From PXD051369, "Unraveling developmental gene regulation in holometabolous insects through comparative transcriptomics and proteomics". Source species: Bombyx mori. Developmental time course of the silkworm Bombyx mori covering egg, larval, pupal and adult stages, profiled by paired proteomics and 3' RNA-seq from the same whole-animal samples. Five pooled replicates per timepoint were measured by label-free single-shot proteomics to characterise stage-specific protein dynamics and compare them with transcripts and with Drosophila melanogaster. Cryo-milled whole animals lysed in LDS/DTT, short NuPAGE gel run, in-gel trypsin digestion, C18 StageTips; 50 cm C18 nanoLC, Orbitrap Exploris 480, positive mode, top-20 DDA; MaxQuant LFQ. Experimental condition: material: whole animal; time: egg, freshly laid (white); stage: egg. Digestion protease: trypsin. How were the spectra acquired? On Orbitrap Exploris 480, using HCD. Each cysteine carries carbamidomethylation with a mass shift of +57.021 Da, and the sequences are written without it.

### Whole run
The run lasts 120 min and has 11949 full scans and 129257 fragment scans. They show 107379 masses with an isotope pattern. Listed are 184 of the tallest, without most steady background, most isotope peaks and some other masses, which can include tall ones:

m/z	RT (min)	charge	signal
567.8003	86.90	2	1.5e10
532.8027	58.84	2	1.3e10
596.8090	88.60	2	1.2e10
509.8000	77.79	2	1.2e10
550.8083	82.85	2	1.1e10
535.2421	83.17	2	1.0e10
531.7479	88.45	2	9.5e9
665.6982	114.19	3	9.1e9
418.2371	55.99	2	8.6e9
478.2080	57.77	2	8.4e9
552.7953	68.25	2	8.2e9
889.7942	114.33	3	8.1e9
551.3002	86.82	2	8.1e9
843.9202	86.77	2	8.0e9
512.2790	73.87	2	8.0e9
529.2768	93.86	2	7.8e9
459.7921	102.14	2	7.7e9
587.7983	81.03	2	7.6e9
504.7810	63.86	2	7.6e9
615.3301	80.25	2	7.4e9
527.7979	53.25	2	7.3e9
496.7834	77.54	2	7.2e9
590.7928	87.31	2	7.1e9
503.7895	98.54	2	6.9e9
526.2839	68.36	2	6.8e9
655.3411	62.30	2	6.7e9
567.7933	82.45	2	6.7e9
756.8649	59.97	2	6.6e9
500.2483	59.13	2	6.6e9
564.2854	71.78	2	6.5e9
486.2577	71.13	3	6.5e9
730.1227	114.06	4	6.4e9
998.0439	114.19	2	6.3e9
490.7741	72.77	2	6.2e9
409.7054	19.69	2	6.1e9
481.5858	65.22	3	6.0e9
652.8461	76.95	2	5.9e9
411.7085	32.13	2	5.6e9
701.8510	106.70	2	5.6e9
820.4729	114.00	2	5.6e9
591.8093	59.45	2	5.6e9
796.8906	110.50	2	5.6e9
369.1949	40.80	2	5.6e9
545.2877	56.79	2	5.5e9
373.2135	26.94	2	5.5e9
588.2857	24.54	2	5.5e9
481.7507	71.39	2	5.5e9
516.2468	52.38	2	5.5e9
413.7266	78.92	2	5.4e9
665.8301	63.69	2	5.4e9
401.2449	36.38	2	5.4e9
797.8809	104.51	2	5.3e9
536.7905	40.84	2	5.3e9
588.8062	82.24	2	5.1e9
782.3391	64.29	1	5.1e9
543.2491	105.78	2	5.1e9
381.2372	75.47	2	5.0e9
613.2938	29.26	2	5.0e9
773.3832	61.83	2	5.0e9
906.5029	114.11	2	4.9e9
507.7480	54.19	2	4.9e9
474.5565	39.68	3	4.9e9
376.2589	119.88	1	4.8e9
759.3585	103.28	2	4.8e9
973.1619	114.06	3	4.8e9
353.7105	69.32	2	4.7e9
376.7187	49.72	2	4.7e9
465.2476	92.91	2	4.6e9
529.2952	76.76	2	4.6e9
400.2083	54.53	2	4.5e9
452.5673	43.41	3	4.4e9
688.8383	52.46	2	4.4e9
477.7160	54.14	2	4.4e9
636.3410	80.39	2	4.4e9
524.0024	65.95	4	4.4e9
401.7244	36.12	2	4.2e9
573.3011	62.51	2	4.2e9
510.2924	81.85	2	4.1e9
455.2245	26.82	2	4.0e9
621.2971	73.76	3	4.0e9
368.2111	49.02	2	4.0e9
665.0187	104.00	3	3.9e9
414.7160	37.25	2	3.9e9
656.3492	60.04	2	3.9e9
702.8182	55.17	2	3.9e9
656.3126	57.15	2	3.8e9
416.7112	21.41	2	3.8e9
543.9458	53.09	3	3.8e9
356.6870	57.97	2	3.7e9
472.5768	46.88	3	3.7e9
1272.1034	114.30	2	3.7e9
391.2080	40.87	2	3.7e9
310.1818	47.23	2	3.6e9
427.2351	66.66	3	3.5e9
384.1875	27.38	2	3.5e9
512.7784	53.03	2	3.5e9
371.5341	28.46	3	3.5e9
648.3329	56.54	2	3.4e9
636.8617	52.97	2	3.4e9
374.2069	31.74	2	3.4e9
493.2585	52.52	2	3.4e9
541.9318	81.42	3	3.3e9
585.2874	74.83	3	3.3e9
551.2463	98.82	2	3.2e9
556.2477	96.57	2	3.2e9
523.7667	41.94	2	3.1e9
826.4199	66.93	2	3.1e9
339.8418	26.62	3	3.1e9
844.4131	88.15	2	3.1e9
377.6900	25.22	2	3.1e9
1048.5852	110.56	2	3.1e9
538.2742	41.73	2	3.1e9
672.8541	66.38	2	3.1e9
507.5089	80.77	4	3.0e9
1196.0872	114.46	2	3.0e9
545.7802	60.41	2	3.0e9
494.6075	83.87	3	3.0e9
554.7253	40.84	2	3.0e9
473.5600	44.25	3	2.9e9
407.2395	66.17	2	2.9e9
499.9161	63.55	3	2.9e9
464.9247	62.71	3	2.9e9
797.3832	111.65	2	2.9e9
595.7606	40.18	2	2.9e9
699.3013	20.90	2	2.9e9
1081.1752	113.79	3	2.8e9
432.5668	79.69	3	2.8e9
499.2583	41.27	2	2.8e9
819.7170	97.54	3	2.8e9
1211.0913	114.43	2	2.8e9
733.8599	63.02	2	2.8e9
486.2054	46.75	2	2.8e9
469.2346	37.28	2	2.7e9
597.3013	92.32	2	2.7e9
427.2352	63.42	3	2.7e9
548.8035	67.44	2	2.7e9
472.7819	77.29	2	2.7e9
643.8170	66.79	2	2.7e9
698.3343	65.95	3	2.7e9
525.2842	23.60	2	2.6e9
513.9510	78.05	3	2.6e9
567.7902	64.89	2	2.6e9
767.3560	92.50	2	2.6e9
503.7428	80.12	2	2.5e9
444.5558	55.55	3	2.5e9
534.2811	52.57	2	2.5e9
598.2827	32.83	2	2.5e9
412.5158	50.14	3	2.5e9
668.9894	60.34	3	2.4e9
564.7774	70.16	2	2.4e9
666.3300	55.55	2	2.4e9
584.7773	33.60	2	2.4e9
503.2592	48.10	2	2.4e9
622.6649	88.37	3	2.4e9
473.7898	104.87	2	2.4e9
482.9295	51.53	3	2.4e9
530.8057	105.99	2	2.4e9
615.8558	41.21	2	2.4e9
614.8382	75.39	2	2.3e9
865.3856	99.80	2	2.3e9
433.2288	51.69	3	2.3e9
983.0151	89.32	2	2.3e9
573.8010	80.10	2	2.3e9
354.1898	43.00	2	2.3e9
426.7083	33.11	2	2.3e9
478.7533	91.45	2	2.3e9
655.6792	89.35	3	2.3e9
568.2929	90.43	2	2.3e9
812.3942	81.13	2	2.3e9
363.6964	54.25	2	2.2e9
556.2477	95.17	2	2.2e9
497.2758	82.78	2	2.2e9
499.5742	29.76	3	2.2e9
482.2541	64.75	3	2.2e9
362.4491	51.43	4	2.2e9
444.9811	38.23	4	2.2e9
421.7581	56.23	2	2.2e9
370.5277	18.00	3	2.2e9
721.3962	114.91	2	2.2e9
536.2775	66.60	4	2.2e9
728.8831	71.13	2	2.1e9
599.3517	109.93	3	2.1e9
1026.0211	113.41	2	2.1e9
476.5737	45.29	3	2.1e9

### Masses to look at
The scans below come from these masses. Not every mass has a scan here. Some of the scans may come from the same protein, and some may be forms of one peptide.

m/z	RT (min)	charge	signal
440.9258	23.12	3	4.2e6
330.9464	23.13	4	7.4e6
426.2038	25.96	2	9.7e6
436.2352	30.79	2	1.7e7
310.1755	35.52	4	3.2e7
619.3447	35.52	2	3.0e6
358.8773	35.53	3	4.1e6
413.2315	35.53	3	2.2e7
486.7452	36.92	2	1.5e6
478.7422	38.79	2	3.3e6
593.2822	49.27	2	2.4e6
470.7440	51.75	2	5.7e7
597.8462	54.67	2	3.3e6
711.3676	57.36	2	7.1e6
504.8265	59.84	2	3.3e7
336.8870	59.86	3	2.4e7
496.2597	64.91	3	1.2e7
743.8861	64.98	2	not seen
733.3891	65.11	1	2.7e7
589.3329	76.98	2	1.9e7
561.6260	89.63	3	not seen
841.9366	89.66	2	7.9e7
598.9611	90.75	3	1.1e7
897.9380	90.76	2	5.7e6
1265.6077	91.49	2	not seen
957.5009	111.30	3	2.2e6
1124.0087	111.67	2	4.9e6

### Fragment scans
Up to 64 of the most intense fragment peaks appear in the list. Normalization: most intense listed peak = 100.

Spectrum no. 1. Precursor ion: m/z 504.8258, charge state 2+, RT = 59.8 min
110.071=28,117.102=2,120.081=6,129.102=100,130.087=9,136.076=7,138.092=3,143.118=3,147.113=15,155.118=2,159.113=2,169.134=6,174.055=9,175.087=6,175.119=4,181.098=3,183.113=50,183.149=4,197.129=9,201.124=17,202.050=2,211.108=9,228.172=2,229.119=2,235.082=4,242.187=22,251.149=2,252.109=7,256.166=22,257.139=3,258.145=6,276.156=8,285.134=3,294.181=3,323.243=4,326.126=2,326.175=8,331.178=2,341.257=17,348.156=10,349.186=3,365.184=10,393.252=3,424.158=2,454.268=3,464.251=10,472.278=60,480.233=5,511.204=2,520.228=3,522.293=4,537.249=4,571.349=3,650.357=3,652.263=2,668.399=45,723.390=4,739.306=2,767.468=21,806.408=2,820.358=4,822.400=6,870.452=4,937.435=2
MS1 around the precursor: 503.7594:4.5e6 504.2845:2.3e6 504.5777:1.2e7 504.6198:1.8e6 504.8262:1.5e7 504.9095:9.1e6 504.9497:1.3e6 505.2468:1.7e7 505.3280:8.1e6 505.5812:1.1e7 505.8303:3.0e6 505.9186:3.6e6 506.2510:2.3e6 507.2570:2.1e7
Identified fragments:
147.113: y1 +K
276.156: y2 +E
472.278: y4 +PV
571.349: y5 +V
668.399: y6 +P
767.468: y7 +V
242.187: b2 +IK
341.257: b3 +V
129.102: y1-H2O
130.087: y1-NH3
258.145: y2-H2O
454.268: y4-H2O
323.243: b3-H2O
294.181: int(PVP)
326.175: int(PVE)
393.252: int(VPVP)
522.293: int(PVPVE)
Possible sequences:
- IKVPVPVEK (very strong)

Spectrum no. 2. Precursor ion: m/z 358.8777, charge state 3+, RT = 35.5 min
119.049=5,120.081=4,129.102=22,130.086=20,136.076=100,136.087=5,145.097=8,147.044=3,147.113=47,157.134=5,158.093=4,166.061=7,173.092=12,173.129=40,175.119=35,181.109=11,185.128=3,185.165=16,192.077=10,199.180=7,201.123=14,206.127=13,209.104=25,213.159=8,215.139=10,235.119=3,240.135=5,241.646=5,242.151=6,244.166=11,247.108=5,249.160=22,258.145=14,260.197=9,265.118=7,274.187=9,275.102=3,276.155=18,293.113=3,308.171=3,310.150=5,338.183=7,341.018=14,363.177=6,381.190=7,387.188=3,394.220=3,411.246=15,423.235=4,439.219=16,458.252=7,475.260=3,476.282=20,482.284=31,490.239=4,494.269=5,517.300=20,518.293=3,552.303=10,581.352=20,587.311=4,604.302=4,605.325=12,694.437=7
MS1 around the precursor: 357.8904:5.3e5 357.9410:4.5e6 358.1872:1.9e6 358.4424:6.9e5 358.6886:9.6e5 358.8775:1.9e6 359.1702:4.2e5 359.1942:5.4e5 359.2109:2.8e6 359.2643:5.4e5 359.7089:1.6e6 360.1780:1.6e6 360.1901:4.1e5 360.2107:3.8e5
Identified fragments:
175.119: y1 +R
274.187: y2 +V
411.246: y3 +H
206.127: y3 2+
482.284: y4 +A
241.646: y4 2+
581.352: y5 +V
694.437: y6 +I
209.104: b2 +AH
310.150: b3 +T
381.190: b4 +A
494.269: b5 +I
158.093: y1-NH3
394.220: y3-NH3
363.177: b4-H2O
181.109: a2
308.171: int(VAH)
423.235: int(HTAI)
Possible sequences:
- AHTAIVAHVR (very strong)

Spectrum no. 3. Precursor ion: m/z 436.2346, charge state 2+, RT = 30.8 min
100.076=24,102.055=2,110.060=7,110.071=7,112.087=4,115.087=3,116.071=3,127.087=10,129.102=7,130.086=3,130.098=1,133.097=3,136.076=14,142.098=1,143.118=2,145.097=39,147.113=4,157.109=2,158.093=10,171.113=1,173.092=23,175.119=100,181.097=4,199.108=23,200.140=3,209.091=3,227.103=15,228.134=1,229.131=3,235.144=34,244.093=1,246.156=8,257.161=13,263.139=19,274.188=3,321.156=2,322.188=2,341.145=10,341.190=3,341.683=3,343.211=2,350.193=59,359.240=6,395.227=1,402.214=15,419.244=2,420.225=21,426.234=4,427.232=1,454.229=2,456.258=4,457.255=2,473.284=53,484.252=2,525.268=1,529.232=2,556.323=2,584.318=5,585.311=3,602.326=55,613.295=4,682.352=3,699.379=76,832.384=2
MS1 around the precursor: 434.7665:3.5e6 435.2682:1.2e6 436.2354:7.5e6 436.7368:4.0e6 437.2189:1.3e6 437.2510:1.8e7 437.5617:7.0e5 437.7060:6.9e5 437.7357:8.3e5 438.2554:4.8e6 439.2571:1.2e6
Identified fragments:
175.119: y1 +R
246.156: y2 +A
359.240: y3 +I
473.284: y4 +N
602.326: y5 +E
699.379: y6 +P
350.193: y6 2+
173.092: b2 +AT
157.109: y1-H2O
158.093: y1-NH3
229.131: y2-NH3
456.258: y4-NH3
584.318: y5-H2O
682.352: y6-NH3
341.190: y6-H2O 2+
341.683: y6-NH3 2+
145.097: a2
427.232: parent-H2O 2+
171.113: int(TP-CO)
181.097: int(TP-H2O)
199.108: int(TP)
200.140: int(NI-CO)
209.091: int(PE-H2O)
227.103: int(PE)
228.134: int(NI)
244.093: int(EN)
341.145: int(PEN)
454.229: int(PENI)
525.268: int(PENIA)
102.055: immonium E
112.087: immonium R-NH3
Possible sequences:
- ATPENIAR (very strong)

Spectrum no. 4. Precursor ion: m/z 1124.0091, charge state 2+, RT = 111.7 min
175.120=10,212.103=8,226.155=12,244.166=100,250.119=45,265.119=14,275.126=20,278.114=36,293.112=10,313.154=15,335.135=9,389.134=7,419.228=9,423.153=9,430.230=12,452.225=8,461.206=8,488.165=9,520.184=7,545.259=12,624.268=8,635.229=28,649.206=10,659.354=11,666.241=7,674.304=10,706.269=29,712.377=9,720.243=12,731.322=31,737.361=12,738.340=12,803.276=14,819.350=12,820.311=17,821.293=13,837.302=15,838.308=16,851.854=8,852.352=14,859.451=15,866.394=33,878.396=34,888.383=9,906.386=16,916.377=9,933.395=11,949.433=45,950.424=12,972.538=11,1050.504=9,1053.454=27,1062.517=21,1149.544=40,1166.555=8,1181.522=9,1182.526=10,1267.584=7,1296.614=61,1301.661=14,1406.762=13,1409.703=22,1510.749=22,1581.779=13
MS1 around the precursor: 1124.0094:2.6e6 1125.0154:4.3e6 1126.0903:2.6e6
Identified fragments:
244.166: y2 +PK
430.230: y4 +AD
545.259: y5 +D
674.304: y6 +E
731.322: y7 +G
878.396: y8 +F
949.433: y9 +A
1062.517: y10 +L
1149.544: y11 +S
1296.614: y12 +F
1409.703: y13 +I
1510.749: y14 +T
1581.779: y15 +A
278.114: b2 +NY
335.135: b3 +G
666.241: b6 +SDE
226.155: y2-H2O
649.206: b6-NH3
720.243: b7-NH3
820.311: b8-H2O
821.293: b8-NH3
933.395: b9-H2O
250.119: a2
389.134: int(GSDE)
419.228: int(FSLA)
423.153: int(YGSD)
Possible sequences:
- NYGSDEATIFSLAFGEDADPK (very strong)

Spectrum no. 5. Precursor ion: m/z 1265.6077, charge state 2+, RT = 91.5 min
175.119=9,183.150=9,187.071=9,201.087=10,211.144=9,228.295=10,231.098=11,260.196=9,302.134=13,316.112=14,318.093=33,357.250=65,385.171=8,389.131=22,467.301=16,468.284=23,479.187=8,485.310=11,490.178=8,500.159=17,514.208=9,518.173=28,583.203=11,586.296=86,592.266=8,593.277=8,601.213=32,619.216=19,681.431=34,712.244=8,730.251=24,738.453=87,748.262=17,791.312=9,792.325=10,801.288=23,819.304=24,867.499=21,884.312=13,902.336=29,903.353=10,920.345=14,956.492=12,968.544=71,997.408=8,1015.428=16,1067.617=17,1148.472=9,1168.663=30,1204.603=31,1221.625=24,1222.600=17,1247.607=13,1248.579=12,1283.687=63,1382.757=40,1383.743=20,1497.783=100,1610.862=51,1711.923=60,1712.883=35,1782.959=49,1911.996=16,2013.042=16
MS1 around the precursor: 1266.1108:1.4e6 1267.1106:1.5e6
Identified fragments:
260.196: y2 +IK
357.250: y3 +P
485.310: y4 +Q
681.431: y6 +PV
738.453: y7 +G
867.499: y8 +E
968.544: y9 +T
1067.617: y10 +V
1168.663: y11 +T
1283.687: y12 +D
1382.757: y13 +V
1497.783: y14 +D
1610.862: y15 +L
1711.923: y16 +T
1782.959: y17 +A
1911.996: y18 +E
956.492: y18 2+
2013.042: y19 +T
318.093: b3 +SDD
389.131: b4 +A
518.173: b5 +E
619.216: b6 +T
748.262: b7 +E
819.304: b8 +A
920.345: b9 +T
1148.472: b11 +LD
467.301: y4-H2O
468.284: y4-NH3
500.159: b5-H2O
601.213: b6-H2O
730.251: b7-H2O
801.288: b8-H2O
902.336: b9-H2O
1015.428: b10-H2O
490.178: a5
791.312: a8
183.150: int(PI-CO)
187.071: int(DA)
201.087: int(AE)
211.144: int(PI)
231.098: int(ET)
302.134: int(AET)
385.171: int(TEGP)
Possible sequences:
- SDDAETEATLDVDTVTEGPVQPIK (very strong)

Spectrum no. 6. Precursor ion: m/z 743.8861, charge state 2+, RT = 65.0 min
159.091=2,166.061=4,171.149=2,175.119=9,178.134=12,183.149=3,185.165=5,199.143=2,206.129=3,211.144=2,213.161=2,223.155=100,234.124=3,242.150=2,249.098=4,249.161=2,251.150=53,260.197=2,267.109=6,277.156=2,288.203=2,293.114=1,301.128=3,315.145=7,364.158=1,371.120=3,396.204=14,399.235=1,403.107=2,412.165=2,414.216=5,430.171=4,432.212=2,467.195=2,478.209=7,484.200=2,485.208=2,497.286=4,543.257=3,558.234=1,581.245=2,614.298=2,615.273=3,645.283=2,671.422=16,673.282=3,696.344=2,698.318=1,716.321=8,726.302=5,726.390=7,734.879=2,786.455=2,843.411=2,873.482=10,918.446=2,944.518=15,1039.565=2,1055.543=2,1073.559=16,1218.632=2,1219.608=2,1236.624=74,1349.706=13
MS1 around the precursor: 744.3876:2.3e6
Identified fragments:
175.119: y1 +R
288.203: y2 +L
671.422: y6
786.455: y7 +D
873.482: y8 +S
944.518: y9 +A
1073.559: y10 +E
1236.624: y11 +Y
1349.706: y12 +I
251.150: b2 +HI
414.216: b3 +Y
543.257: b4 +E
614.298: b5 +A
399.235: y3-NH3
1055.543: y10-H2O
1219.608: y11-NH3
396.204: b3-H2O
223.155: a2
734.879: parent-H2O 2+
242.150: int(LQ)
249.161: int(IY-CO)
277.156: int(IY)
293.114: int(YE)
Possible sequences:
- HIYEASDAALQLR (very strong)

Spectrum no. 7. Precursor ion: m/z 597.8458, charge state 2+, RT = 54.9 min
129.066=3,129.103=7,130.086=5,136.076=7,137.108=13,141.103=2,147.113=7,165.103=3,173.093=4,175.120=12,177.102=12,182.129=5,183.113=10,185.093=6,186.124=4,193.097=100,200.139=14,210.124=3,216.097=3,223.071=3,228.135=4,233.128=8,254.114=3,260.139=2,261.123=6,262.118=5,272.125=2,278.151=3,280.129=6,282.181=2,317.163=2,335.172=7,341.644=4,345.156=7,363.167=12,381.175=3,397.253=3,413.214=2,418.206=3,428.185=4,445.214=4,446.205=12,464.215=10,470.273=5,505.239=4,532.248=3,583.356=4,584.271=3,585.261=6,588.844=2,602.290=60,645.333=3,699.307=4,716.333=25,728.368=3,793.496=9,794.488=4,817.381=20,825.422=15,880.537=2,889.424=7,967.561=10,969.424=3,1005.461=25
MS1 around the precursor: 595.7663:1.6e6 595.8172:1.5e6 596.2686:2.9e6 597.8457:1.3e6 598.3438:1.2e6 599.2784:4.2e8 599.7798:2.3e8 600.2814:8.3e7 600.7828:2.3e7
Identified fragments:
147.113: y1 +K
470.273: y4 +SHV
583.356: y5 +L
793.496: y7 +PL
397.253: y7 2+
880.537: y8 +S
967.561: y9 +S
228.135: b2 +QV
129.103: y1-H2O
130.086: y1-NH3
210.124: b2-H2O
200.139: a2
588.844: parent-H2O 2+
Possible sequences:
- QVSSPLLSHVK (strong)

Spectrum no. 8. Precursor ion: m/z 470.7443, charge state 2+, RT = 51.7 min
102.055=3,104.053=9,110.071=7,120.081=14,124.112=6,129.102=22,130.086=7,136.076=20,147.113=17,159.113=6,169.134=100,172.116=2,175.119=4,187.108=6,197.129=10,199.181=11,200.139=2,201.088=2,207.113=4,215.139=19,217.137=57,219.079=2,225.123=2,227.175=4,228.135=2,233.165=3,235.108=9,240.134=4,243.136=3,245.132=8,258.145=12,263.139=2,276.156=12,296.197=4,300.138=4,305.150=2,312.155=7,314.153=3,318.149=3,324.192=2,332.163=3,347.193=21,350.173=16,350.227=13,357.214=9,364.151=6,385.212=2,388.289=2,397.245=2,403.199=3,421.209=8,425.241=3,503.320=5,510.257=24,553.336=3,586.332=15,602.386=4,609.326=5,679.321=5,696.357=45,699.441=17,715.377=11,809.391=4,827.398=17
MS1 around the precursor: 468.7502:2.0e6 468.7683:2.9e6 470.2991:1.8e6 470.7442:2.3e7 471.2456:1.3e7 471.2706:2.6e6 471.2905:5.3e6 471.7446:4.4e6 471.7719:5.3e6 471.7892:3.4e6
Identified fragments:
147.113: y1 +K
276.156: y2 +E
347.193: y3 +A
510.257: y4 +Y
609.326: y5 +V
696.357: y6 +S
827.398: y7 +M
245.132: b2 +LM
332.163: b3 +S
129.102: y1-H2O
130.086: y1-NH3
258.145: y2-H2O
809.391: y7-H2O
314.153: b3-H2O
217.137: a2
159.113: int(SV-CO)
187.108: int(SV)
201.088: int(AE)
207.113: int(YA-CO)
219.079: int(MS)
235.108: int(YA)
263.139: int(VY)
300.138: int(MSV-H2O)
318.149: int(MSV)
350.173: int(SVY)
364.151: int(YAE)
421.209: int(SVYA)
102.055: immonium E
104.053: immonium M
136.076: immonium Y
Possible sequences:
- LMSVYAEK (very strong)

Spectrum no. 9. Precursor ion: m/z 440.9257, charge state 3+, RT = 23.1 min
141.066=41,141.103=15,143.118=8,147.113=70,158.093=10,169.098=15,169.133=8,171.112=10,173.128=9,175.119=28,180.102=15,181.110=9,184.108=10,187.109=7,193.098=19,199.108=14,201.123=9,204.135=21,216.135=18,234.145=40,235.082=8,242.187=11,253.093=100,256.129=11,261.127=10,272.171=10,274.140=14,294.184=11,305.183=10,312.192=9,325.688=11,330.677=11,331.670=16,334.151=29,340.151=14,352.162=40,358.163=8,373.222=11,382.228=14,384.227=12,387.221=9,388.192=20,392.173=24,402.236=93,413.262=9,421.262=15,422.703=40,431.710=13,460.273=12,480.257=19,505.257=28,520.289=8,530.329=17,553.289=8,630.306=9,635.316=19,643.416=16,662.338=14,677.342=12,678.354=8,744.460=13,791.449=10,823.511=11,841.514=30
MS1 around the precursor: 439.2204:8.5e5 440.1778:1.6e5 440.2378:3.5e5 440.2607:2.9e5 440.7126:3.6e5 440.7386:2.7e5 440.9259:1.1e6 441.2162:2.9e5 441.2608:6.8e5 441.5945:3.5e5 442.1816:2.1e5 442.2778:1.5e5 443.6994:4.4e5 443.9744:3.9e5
Identified fragments:
147.113: y1 +K
234.145: y2 +S
305.183: y3 +A
402.236: y4 +P
530.329: y5 +K
643.416: y6 +L
744.460: y7 +T
841.514: y8 +P
421.262: y8 2+
253.093: b2 +HD
352.162: b3 +V
480.257: b4 +K
678.354: b6 +PT
791.449: b7 +L
460.273: b8 2+ +K
216.135: y2-H2O
384.227: y4-H2O
823.511: y8-H2O
235.082: b2-H2O
334.151: b3-H2O
330.677: b6-H2O 2+
387.221: b7-H2O 2+
141.103: int(PA-CO)
169.098: int(PA)
171.112: int(PT-CO)
199.108: int(PT)
242.187: int(LK)
256.129: int(PAS)
294.184: int(PTL-H2O)
312.192: int(PTL)
Possible sequences:
- HDVKPTLKPASK (very strong)

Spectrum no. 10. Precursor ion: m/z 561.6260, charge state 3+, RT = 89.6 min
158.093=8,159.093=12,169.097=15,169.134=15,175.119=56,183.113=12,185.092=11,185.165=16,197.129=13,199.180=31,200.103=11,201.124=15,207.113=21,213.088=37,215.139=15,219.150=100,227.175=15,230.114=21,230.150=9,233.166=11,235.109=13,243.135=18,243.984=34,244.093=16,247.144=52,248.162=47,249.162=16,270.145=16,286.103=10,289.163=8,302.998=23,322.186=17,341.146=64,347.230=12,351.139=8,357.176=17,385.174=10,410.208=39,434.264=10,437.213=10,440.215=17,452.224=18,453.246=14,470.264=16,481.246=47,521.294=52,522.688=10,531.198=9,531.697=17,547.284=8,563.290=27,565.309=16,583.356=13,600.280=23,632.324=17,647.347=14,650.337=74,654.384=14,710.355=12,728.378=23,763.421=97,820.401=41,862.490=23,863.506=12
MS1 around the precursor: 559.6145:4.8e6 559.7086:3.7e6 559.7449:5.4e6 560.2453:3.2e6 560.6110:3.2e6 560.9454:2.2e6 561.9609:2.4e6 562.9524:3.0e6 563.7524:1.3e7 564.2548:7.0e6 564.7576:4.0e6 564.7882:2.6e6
Identified fragments:
248.162: y2 +TK
347.230: y3 +V
434.264: y4 +S
521.294: y5 +S
650.337: y6 +E
763.421: y7 +I
862.490: y8 +V
247.144: b2 +FV
410.208: b3 +Y
481.246: b4 +A
230.150: y2-H2O
632.324: y6-H2O
710.355: y13-NH3 2+
219.150: a2
341.146: int(PDQ)
440.215: int(PDQV)
470.264: int(QVIE)
Possible sequences:
- FVYAPDQVIESSVTK (very strong)

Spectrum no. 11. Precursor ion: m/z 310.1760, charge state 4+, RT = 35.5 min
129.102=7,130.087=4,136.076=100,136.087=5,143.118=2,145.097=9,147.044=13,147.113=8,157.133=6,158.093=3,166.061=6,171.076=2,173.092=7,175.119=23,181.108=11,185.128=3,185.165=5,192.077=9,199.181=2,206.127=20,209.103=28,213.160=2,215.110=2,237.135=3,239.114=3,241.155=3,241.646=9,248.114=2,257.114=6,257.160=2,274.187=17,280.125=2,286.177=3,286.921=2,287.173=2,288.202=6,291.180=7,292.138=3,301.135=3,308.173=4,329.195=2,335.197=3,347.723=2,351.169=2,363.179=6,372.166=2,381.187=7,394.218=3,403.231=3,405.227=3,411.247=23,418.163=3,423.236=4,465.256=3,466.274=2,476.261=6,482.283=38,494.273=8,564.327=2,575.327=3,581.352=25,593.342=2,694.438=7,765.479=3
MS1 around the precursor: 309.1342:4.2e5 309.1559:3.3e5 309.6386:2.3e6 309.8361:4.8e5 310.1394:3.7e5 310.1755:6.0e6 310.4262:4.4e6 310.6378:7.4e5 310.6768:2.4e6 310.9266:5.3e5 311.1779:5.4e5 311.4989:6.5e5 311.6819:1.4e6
Against scan 2, this peptide measures about 163.06 Da heavier. The two peak together, so the shorter may have broken off the longer in the ion source. The peaks in common include scan 2's y1, y2, y3, y3 2+, y4, y4 2+, y5 and y6. Moved by the same mass: that scan's b2 to 372.166 (b3 here).
Identified fragments:
175.119: y1 +R
274.187: y2 +V
411.247: y3 +H
206.127: y3 2+
482.283: y4 +A
241.646: y4 2+
581.352: y5 +V
291.180: y5 2+
694.438: y6 +I
347.723: y6 2+
765.479: y7 +A
335.197: y9 3+ +HT
372.166: b3 +YAH
158.093: y1-NH3
257.160: y2-NH3
394.218: y3-NH3
465.256: y4-NH3
564.327: y5-NH3
145.097: int(TA-CO)
157.133: int(AI-CO)
173.092: int(TA)
181.108: int(AH-CO)
185.128: int(AI)
185.165: int(IV-CO)
209.103: int(AH)
213.160: int(IV)
237.135: int(HV)
239.114: int(HT)
286.177: int(TAI)
308.173: int(VAH)
381.187: int(AHTA)
423.236: int(HTAI)
136.076: immonium Y
Possible sequences:
- YAHTAIVAHVR (very strong)

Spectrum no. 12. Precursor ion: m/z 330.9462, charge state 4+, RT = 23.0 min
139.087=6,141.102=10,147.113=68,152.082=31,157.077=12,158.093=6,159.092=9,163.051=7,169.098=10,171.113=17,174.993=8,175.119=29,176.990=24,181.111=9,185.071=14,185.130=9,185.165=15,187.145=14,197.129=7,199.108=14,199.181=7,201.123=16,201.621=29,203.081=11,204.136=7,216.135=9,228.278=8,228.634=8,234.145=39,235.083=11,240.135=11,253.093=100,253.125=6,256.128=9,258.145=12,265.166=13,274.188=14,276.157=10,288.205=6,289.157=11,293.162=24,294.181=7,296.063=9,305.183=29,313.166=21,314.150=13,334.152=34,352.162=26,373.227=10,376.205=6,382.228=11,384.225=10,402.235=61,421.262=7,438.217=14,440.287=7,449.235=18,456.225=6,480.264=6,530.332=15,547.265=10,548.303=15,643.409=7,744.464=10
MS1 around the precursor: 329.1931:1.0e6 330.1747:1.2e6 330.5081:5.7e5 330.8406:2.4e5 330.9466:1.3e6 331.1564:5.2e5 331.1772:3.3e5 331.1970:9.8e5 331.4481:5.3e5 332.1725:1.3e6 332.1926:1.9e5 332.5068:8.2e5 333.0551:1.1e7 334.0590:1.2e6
Same neutral mass as scan 9, at another charge and at about the same time. Recurring here: that scan's y1, y2, y3, y4, y5, y6, y7 and y8 2+.
Identified fragments:
147.113: y1 +K
234.145: y2 +S
305.183: y3 +A
402.235: y4 +P
201.621: y4 2+
530.332: y5 +K
643.409: y6 +L
744.464: y7 +T
421.262: y8 2+ +P
253.093: b2 +HD
352.162: b3 +V
289.157: b5 2+ +KP
216.135: y2-H2O
384.225: y4-H2O
235.083: b2-H2O
334.152: b3-H2O
141.102: int(PA-CO)
169.098: int(PA)
171.113: int(PT-CO)
199.108: int(PT)
256.128: int(PAS)
440.287: int(KPTL)
Possible sequences:
- HDVKPTLKPASK (very strong)

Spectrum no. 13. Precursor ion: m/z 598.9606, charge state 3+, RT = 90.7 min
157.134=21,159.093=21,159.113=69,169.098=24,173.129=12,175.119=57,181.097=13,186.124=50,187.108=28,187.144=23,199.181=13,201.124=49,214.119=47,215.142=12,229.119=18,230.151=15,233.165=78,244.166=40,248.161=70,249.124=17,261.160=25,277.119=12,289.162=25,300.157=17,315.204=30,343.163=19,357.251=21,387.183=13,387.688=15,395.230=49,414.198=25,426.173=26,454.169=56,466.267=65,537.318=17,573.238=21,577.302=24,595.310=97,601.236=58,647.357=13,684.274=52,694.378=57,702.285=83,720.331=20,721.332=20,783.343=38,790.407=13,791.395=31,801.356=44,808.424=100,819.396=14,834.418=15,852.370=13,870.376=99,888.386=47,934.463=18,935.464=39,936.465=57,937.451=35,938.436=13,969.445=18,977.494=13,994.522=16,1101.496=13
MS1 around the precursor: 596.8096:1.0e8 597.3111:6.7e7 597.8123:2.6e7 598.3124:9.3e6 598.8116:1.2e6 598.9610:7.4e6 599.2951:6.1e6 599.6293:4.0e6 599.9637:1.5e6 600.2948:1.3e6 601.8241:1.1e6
Identified fragments:
248.161: y2 +TK
395.230: y3 +F
466.267: y4 +A
595.310: y5 +E
694.378: y6 +V
808.424: y7 +N
994.522: y9 +SV
454.169: b4
601.236: b5 +F
702.285: b6 +T
801.356: b7 +V
888.386: b8 +S
1101.496: b10 +VN
230.151: y2-H2O
577.302: y5-H2O
790.407: y7-H2O
791.395: y7-NH3
977.494: y9-NH3
684.274: b6-H2O
783.343: b7-H2O
870.376: b8-H2O
969.445: b9-H2O
426.173: a4
159.113: int(VS-CO)
169.098: int(VS-H2O)
173.129: int(TV-CO)
186.124: int(VN-CO)
187.108: int(VS)
201.124: int(TV)
214.119: int(VN)
229.119: int(VE)
249.124: int(FT)
300.157: int(VEA)
343.163: int(NVE)
414.198: int(NVEA)
Possible sequences:
- DSNHFTVSVNVEAFTK (very strong)

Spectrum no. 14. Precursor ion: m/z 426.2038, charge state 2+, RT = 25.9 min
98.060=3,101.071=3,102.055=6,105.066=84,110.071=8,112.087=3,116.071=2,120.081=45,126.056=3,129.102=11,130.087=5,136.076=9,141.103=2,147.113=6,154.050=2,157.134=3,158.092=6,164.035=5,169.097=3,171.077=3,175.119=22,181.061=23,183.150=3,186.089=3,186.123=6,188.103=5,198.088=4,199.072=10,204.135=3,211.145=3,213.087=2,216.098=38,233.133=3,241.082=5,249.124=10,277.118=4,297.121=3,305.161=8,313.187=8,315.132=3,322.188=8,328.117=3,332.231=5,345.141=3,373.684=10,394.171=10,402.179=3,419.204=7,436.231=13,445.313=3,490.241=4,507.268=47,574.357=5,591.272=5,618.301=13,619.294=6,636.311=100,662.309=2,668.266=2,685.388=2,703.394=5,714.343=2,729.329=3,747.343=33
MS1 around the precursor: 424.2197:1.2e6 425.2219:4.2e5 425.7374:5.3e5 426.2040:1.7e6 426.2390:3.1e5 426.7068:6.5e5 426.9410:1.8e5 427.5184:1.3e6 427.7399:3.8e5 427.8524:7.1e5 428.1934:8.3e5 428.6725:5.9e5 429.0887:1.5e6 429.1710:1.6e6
Identified fragments:
175.119: y1 +R
322.188: y2 +F
436.231: y3 +N
507.268: y4 +A
636.311: y5 +E
216.098: b2 +SQ
345.141: b3 +E
158.092: y1-NH3
305.161: y2-NH3
419.204: y3-NH3
490.241: y4-NH3
618.301: y5-H2O
747.343: y6-NH3
373.684: y6-H2O 2+
198.088: b2-H2O
199.072: b2-NH3
328.117: b3-NH3
188.103: a2
186.089: int(AN)
297.121: int(EAN-H2O)
315.132: int(EAN)
101.071: immonium Q
102.055: immonium E
112.087: immonium R-NH3
120.081: immonium F
Possible sequences:
- SQEANFR (very strong)

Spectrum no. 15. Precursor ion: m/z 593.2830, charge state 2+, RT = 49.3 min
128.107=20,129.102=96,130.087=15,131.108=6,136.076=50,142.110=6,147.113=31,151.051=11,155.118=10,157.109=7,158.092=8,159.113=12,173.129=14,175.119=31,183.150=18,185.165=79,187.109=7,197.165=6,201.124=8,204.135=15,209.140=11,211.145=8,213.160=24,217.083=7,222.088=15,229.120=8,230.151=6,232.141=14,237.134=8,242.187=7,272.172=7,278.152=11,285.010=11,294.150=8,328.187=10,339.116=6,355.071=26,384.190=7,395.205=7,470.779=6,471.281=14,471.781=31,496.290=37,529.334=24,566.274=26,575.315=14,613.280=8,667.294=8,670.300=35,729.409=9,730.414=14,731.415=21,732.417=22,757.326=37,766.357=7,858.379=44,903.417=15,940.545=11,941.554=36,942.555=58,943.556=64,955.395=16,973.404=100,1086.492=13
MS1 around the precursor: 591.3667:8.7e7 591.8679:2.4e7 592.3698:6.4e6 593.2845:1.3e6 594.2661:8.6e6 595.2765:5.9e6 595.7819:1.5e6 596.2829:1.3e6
Identified fragments:
175.119: y1 +R
232.141: y2 +G
395.205: y3 +Y
613.280: y5 +SM
670.300: y6 +G
757.326: y7 +S
858.379: y8 +T
973.404: y9 +D
1086.492: y10 +L
213.160: b2 +VL
328.187: b3 +D
157.109: y1-H2O
158.092: y1-NH3
955.395: y9-H2O
185.165: a2
136.076: immonium Y
Possible sequences:
- VLDTSGSMYGR (very strong)

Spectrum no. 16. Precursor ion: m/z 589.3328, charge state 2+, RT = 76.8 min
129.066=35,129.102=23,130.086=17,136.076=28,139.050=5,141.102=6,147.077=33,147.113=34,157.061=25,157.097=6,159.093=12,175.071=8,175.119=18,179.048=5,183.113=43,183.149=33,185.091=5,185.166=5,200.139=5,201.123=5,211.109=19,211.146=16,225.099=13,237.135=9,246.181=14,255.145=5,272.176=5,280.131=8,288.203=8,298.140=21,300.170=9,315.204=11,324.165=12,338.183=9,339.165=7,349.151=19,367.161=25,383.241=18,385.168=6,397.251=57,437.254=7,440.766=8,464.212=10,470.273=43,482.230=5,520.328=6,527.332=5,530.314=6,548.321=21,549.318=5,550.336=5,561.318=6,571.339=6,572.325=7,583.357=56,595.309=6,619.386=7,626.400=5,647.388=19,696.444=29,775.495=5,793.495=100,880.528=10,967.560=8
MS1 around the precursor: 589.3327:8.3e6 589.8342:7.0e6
Relative to scan 7, the neutral mass is about 17.03 Da lighter. Recurring here: that scan's y1, y4, y5, y7, y7 2+, y8 and y9. Shifted by that mass: that scan's b2 to 211.109.
Identified fragments:
147.113: y1 +K
246.181: y2 +V
383.241: y3 +H
470.273: y4 +S
583.357: y5 +L
696.444: y6 +L
793.495: y7 +P
397.251: y7 2+
880.528: y8 +S
440.766: y8 2+
967.560: y9 +S
211.109: b2 +(-17.03)-QV
298.140: b3 +S
385.168: b4 +S
482.230: b5 +P
595.309: b6 +L
129.102: y1-H2O
130.086: y1-NH3
280.131: b3-H2O
367.161: b4-H2O
464.212: b5-H2O
183.113: a2
147.077: int(SS-CO)
157.061: int(SS-H2O)
157.097: int(SP-CO)
175.071: int(SS)
183.149: int(PL-CO)
185.091: int(SP)
201.123: int(LS)
211.146: int(PL)
225.099: int(SH)
237.135: int(HV)
324.165: int(SHV)
338.183: int(LSH)
437.254: int(LSHV)
548.321: int(PLLSH)
647.388: int(PLLSHV)
Possible sequences:
- (-17.03)-QVSSPLLSHVK (very strong)

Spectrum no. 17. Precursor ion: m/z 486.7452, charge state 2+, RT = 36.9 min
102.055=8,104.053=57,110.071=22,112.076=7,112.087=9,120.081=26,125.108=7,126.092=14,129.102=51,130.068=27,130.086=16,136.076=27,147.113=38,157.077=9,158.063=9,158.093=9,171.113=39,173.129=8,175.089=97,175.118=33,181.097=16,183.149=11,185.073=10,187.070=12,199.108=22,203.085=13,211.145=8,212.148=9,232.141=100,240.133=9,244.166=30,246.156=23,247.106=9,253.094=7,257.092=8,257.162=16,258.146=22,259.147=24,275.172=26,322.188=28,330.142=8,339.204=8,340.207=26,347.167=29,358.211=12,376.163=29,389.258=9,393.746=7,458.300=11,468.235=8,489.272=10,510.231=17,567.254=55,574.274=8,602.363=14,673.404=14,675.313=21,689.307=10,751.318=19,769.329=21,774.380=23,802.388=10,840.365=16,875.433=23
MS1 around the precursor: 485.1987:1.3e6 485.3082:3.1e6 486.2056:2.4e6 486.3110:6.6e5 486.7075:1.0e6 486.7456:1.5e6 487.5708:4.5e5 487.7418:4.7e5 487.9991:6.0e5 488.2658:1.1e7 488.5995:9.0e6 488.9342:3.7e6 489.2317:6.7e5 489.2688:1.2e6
Identified fragments:
147.113: y1 +K
244.166: y2 +P
358.211: y3 +N
675.313: y6 +GEM
774.380: y7 +V
875.433: y8 +T
199.108: b2 +PT
129.102: y1-H2O
130.086: y1-NH3
181.097: b2-H2O
171.113: a2
240.133: int(TVG-H2O)
258.146: int(TVG)
102.055: immonium E
104.053: immonium M
Possible sequences:
- PTVGEMNPK (very strong)

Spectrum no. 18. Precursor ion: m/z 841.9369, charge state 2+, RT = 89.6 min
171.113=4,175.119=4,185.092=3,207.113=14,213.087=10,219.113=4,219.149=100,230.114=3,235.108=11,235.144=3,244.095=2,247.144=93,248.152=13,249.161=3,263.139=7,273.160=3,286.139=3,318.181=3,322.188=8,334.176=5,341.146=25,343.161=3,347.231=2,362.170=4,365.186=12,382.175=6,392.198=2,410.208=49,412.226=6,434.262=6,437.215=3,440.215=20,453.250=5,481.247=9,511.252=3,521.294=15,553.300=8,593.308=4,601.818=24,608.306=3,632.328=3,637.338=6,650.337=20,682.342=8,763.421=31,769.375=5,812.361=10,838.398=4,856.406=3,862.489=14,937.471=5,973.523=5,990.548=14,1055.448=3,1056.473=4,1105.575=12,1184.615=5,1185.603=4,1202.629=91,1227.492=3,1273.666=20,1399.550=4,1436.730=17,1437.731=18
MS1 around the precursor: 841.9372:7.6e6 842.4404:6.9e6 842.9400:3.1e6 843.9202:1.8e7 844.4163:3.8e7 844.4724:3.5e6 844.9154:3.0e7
Same neutral mass as scan 10, at another charge and at about the same time. Recurring here: that scan's b3, b4, y3, y4, y5, y6, y7 and y8.
Identified fragments:
347.231: y3 +VTK
434.262: y4 +S
521.294: y5 +S
650.337: y6 +E
763.421: y7 +I
862.489: y8 +V
990.548: y9 +Q
1105.575: y10 +D
1202.629: y11 +P
601.818: y11 2+
1273.666: y12 +A
637.338: y12 2+
1436.730: y13 +Y
247.144: b2 +FV
410.208: b3 +Y
481.247: b4 +A
632.328: y6-H2O
973.523: y9-NH3
1184.615: y11-H2O
1185.603: y11-NH3
593.308: y11-NH3 2+
392.198: b3-H2O
219.149: a2
453.250: a4
185.092: int(PD-CO)
207.113: int(YA-CO)
213.087: int(PD)
235.108: int(YA)
235.144: int(VY-CO)
244.095: int(DQ)
263.139: int(VY)
334.176: int(VYA)
341.146: int(PDQ)
343.161: int(DQV)
440.215: int(PDQV)
553.300: int(PDQVI)
682.342: int(PDQVIE)
1437.731: y13 13C
Possible sequences:
- FVYAPDQVIESSVTK (very strong)

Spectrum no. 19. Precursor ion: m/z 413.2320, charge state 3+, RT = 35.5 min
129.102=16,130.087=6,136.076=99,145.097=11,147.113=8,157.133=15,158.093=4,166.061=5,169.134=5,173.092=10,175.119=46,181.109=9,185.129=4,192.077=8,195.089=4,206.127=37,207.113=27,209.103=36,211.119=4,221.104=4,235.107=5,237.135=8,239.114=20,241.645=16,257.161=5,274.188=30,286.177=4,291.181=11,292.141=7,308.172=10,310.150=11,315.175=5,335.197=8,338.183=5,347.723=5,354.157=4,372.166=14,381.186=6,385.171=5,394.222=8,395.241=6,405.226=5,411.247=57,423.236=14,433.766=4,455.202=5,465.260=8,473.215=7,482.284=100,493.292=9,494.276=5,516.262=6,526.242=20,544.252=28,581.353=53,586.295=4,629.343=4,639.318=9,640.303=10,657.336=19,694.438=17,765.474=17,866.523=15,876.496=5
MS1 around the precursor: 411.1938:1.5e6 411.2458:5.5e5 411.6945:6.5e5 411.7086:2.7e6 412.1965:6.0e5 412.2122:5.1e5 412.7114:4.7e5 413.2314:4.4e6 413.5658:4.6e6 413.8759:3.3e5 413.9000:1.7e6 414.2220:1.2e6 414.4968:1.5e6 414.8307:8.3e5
The same neutral mass as scan 11, in a different charge state and at about the same time. The peaks in common include scan 11's y4, y4 2+, y5, y5 2+, y6, y6 2+, y7 and y9 3+.
Identified fragments:
175.119: y1 +R
274.188: y2 +V
411.247: y3 +H
206.127: y3 2+
482.284: y4 +A
241.645: y4 2+
581.353: y5 +V
291.181: y5 2+
694.438: y6 +I
347.723: y6 2+
765.474: y7 +A
866.523: y8 +T
433.766: y8 2+
335.197: y9 3+ +H
235.107: b2 +YA
372.166: b3 +H
473.215: b4 +T
544.252: b5 +A
657.336: b6 +I
158.093: y1-NH3
257.161: y2-NH3
394.222: y3-NH3
465.260: y4-NH3
493.292: y9-H2O 2+
354.157: b3-H2O
455.202: b4-H2O
526.242: b5-H2O
207.113: a2
629.343: a6
145.097: int(TA-CO)
157.133: int(AI-CO)
173.092: int(TA)
181.109: int(AH-CO)
185.129: int(AI)
209.103: int(AH)
211.119: int(HT-CO)
221.104: int(HT-H2O)
237.135: int(HV)
239.114: int(HT)
286.177: int(TAI)
292.141: int(AHT-H2O)
308.172: int(VAH)
310.150: int(AHT)
381.186: int(AHTA)
423.236: int(HTAI)
136.076: immonium Y
Possible sequences:
- YAHTAIVAHVR (very strong)

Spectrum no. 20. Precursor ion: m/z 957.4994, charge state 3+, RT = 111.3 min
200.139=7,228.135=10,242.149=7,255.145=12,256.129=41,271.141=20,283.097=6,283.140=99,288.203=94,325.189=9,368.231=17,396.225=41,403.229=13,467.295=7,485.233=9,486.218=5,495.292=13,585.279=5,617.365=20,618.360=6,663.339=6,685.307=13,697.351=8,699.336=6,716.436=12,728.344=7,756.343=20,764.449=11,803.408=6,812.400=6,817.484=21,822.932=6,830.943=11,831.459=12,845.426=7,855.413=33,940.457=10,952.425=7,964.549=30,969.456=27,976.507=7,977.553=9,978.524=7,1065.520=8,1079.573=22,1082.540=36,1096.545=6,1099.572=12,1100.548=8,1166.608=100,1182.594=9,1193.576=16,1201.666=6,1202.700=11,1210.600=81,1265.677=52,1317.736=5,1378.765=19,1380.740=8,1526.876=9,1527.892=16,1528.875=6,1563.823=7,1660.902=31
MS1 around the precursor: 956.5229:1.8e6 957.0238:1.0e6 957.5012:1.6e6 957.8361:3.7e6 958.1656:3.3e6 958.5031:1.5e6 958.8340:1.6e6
Identified fragments:
288.203: y2 +IR
403.229: y3 +D
617.365: y5 +TI
716.436: y6 +V
817.484: y7 +T
964.549: y8 +F
1079.573: y9 +D
1166.608: y10 +S
1265.677: y11 +V
1378.765: y12 +L
1563.823: y14 +GQ
1660.902: y15 +P
830.943: y15 2+
271.141: b3 +NGV
685.307: b6 +YNH
756.343: b7 +A
855.413: b8 +V
969.456: b9 +N
485.233: b9 2+
1082.540: b10 +L
1210.600: b11 +Q
803.408: b15 2+
952.425: b9-NH3
1065.520: b10-NH3
1193.576: b11-NH3
728.344: a7
200.139: int(NL-CO)
228.135: int(NL)
242.149: int(LQ)
283.140: int(QPG)
396.225: int(LQPG)
495.292: int(PGQLV)
Possible sequences:
- NGVYNHAVNLQPGQLVSDFTVTIDIR (very strong)

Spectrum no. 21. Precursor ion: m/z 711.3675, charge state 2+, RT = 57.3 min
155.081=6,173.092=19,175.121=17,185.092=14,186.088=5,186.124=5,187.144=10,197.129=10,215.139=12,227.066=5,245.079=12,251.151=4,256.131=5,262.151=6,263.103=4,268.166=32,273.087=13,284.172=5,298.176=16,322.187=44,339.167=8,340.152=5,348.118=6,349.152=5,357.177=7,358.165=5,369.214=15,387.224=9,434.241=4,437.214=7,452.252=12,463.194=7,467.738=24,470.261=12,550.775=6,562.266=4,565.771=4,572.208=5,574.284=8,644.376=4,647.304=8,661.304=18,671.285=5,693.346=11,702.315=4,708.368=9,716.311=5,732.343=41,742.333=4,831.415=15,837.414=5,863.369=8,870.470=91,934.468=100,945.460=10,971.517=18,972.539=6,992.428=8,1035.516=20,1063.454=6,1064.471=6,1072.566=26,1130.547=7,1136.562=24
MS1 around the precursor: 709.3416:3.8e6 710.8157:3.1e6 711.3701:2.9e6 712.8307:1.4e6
Identified fragments:
175.121: y1 +R
262.151: y2 +S
708.368: y6
837.414: y7 +E
934.468: y8 +P
467.738: y8 2+
1035.516: y9 +T
1136.562: y10 +T
173.092: b2 +AT
387.224: b4 +IT
644.376: y6-CH4SO
870.470: y8-CH4SO
971.517: y9-CH4SO
1072.566: y10-CH4SO
155.081: b2-H2O
268.166: b3-H2O
369.214: b4-H2O
470.261: b5-H2O
Possible sequences:
- ATITTPETM(+15.99)VVSR (very strong)

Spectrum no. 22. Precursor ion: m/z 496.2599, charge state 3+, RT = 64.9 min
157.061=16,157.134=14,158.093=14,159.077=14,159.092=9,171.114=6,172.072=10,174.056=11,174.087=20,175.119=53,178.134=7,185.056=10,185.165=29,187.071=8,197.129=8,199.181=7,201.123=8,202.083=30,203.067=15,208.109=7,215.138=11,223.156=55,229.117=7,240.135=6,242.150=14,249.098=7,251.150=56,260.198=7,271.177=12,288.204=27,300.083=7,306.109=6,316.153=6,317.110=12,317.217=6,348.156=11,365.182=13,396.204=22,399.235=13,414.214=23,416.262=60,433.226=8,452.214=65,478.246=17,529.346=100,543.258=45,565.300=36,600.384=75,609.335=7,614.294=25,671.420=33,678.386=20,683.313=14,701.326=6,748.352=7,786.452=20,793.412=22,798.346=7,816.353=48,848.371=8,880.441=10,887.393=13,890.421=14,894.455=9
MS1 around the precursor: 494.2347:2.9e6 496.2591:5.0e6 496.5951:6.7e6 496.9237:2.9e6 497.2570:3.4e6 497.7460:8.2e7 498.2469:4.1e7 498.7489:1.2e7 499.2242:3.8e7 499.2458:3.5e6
Same neutral mass as scan 6, in a different charge state and at about the same time. Recurring here: scan 6's b2, b3, b4, b5, y1, y2, y6 and y7.
Identified fragments:
175.119: y1 +R
288.204: y2 +L
416.262: y3 +Q
529.346: y4 +L
600.384: y5 +A
671.420: y6 +A
786.452: y7 +D
251.150: b2 +HI
414.214: b3 +Y
543.258: b4 +E
614.294: b5 +A
701.326: b6 +S
816.353: b7 +D
887.393: b8 +A
158.093: y1-NH3
271.177: y2-NH3
399.235: y3-NH3
396.204: b3-H2O
683.313: b6-H2O
798.346: b7-H2O
223.156: a2
159.077: int(AS)
185.056: int(SD-H2O)
187.071: int(DA)
203.067: int(SD)
242.150: int(LQ)
Possible sequences:
- HIYEASDAALQLR (very strong)

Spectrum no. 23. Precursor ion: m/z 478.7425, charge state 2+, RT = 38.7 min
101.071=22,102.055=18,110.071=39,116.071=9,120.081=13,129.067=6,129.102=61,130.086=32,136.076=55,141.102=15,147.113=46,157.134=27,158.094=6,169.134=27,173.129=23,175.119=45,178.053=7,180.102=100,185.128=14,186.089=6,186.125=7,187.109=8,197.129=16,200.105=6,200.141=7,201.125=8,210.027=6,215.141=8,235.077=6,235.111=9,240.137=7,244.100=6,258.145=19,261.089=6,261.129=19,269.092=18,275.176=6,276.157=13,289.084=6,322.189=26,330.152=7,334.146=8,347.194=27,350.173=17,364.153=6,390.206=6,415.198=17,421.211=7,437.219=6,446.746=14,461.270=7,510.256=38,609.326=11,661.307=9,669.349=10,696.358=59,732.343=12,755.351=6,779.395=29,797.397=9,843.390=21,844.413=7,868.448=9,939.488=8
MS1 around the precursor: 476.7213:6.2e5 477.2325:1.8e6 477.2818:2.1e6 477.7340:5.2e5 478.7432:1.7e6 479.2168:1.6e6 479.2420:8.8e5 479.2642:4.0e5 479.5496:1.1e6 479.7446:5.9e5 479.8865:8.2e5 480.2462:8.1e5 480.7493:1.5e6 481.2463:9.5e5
Against scan 8, this peptide measures about 16.00 Da heavier. Shared peaks include that scan's y1, y2, y3, y4, y5 and y6. Shifted by that mass: scan 8's b2 to 261.129, y7 to 843.390.
Identified fragments:
147.113: y1 +K
276.157: y2 +E
347.194: y3 +A
510.256: y4 +Y
609.326: y5 +V
696.358: y6 +S
843.390: y7 +M(+15.99)
261.129: b2 +LM(+15.99)
129.102: y1-H2O
130.086: y1-NH3
258.145: y2-H2O
779.395: y7-CH4SO
197.129: b2-CH4SO
330.152: b3-H2O
446.746: parent-CH4SO 2+
334.146: int(M(+15.99)SV)
350.173: int(SVY)
364.153: int(YAE)
421.211: int(SVYA)
102.055: immonium E
136.076: immonium Y
Possible sequences:
- LM(+15.99)SVYAEK (very strong)

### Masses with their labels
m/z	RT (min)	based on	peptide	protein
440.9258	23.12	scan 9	HDVKPTLKPASK	Inter-alpha-trypsin inhibitor heavy chain H4-like (A0A8R2HM57)
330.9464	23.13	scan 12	HDVKPTLKPASK	Inter-alpha-trypsin inhibitor heavy chain H4-like (A0A8R2HM57)
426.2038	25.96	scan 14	SQEANFR	Inter-alpha-trypsin inhibitor heavy chain H4-like (A0A8R2HM57)
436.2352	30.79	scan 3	ATPENIAR	Inter-alpha-trypsin inhibitor heavy chain H4-like (A0A8R2HM57)
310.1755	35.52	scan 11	YAHTAIVAHVR	Inter-alpha-trypsin inhibitor heavy chain H4-like (A0A8R2HM57)
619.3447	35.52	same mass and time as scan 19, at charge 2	YAHTAIVAHVR	Inter-alpha-trypsin inhibitor heavy chain H4-like (A0A8R2HM57)
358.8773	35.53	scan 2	AHTAIVAHVR	Inter-alpha-trypsin inhibitor heavy chain H4-like (A0A8R2HM57)
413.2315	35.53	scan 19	YAHTAIVAHVR	Inter-alpha-trypsin inhibitor heavy chain H4-like (A0A8R2HM57)
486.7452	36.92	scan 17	PTVGEMNPK	Inter-alpha-trypsin inhibitor heavy chain H4-like (A0A8R2HM57)
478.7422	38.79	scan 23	LM(+15.99)SVYAEK	Inter-alpha-trypsin inhibitor heavy chain H4-like (A0A8R2HM57)
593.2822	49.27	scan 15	VLDTSGSMYGR	Inter-alpha-trypsin inhibitor heavy chain H4-like (A0A8R2HM57)
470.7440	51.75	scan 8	LMSVYAEK	Inter-alpha-trypsin inhibitor heavy chain H4-like (A0A8R2HM57)
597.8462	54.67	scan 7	QVSSPLLSHVK	Inter-alpha-trypsin inhibitor heavy chain H4-like (A0A8R2HM57)
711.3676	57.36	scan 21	ATITTPETM(+15.99)VVSR	Inter-alpha-trypsin inhibitor heavy chain H4-like (A0A8R2HM57)
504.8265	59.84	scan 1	IKVPVPVEK	Inter-alpha-trypsin inhibitor heavy chain H4-like (A0A8R2HM57)
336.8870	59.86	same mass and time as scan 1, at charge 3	IKVPVPVEK	Inter-alpha-trypsin inhibitor heavy chain H4-like (A0A8R2HM57)
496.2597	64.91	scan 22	HIYEASDAALQLR	Inter-alpha-trypsin inhibitor heavy chain H4-like (A0A8R2HM57)
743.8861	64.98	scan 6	HIYEASDAALQLR	Inter-alpha-trypsin inhibitor heavy chain H4-like (A0A8R2HM57)
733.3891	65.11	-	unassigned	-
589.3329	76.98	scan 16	(-17.03)-QVSSPLLSHVK	Inter-alpha-trypsin inhibitor heavy chain H4-like (A0A8R2HM57)
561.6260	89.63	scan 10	FVYAPDQVIESSVTK	Inter-alpha-trypsin inhibitor heavy chain H4-like (A0A8R2HM57)
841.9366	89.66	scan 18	FVYAPDQVIESSVTK	Inter-alpha-trypsin inhibitor heavy chain H4-like (A0A8R2HM57)
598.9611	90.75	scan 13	DSNHFTVSVNVEAFTK	Inter-alpha-trypsin inhibitor heavy chain H4-like (A0A8R2HM57)
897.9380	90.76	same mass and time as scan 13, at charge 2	DSNHFTVSVNVEAFTK	Inter-alpha-trypsin inhibitor heavy chain H4-like (A0A8R2HM57)
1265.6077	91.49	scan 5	SDDAETEATLDVDTVTEGPVQPIK	Inter-alpha-trypsin inhibitor heavy chain H4-like (A0A8R2HM57)
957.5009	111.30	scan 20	NGVYNHAVNLQPGQLVSDFTVTIDIR	Inter-alpha-trypsin inhibitor heavy chain H4-like (A0A8R2HM57)
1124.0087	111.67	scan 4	NYGSDEATIFSLAFGEDADPK	Inter-alpha-trypsin inhibitor heavy chain H4-like (A0A8R2HM57)

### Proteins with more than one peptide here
- Scans 1, 2, 3, 4, 5, 6, 7, 8, 9, 10, 11, 12, 13, 14, 15, 16, 17, 18, 19, 20, 21, 22 and 23: 17 peptides of Inter-alpha-trypsin inhibitor heavy chain H4-like (A0A8R2HM57). These scans cover residues 23-59, 73-83, 89-95, 149-164, 179-204, 258-265, 321-331, 385-404, 464-472, 482-502, 517-529, 534-559 and 608-616 of its 898 residues.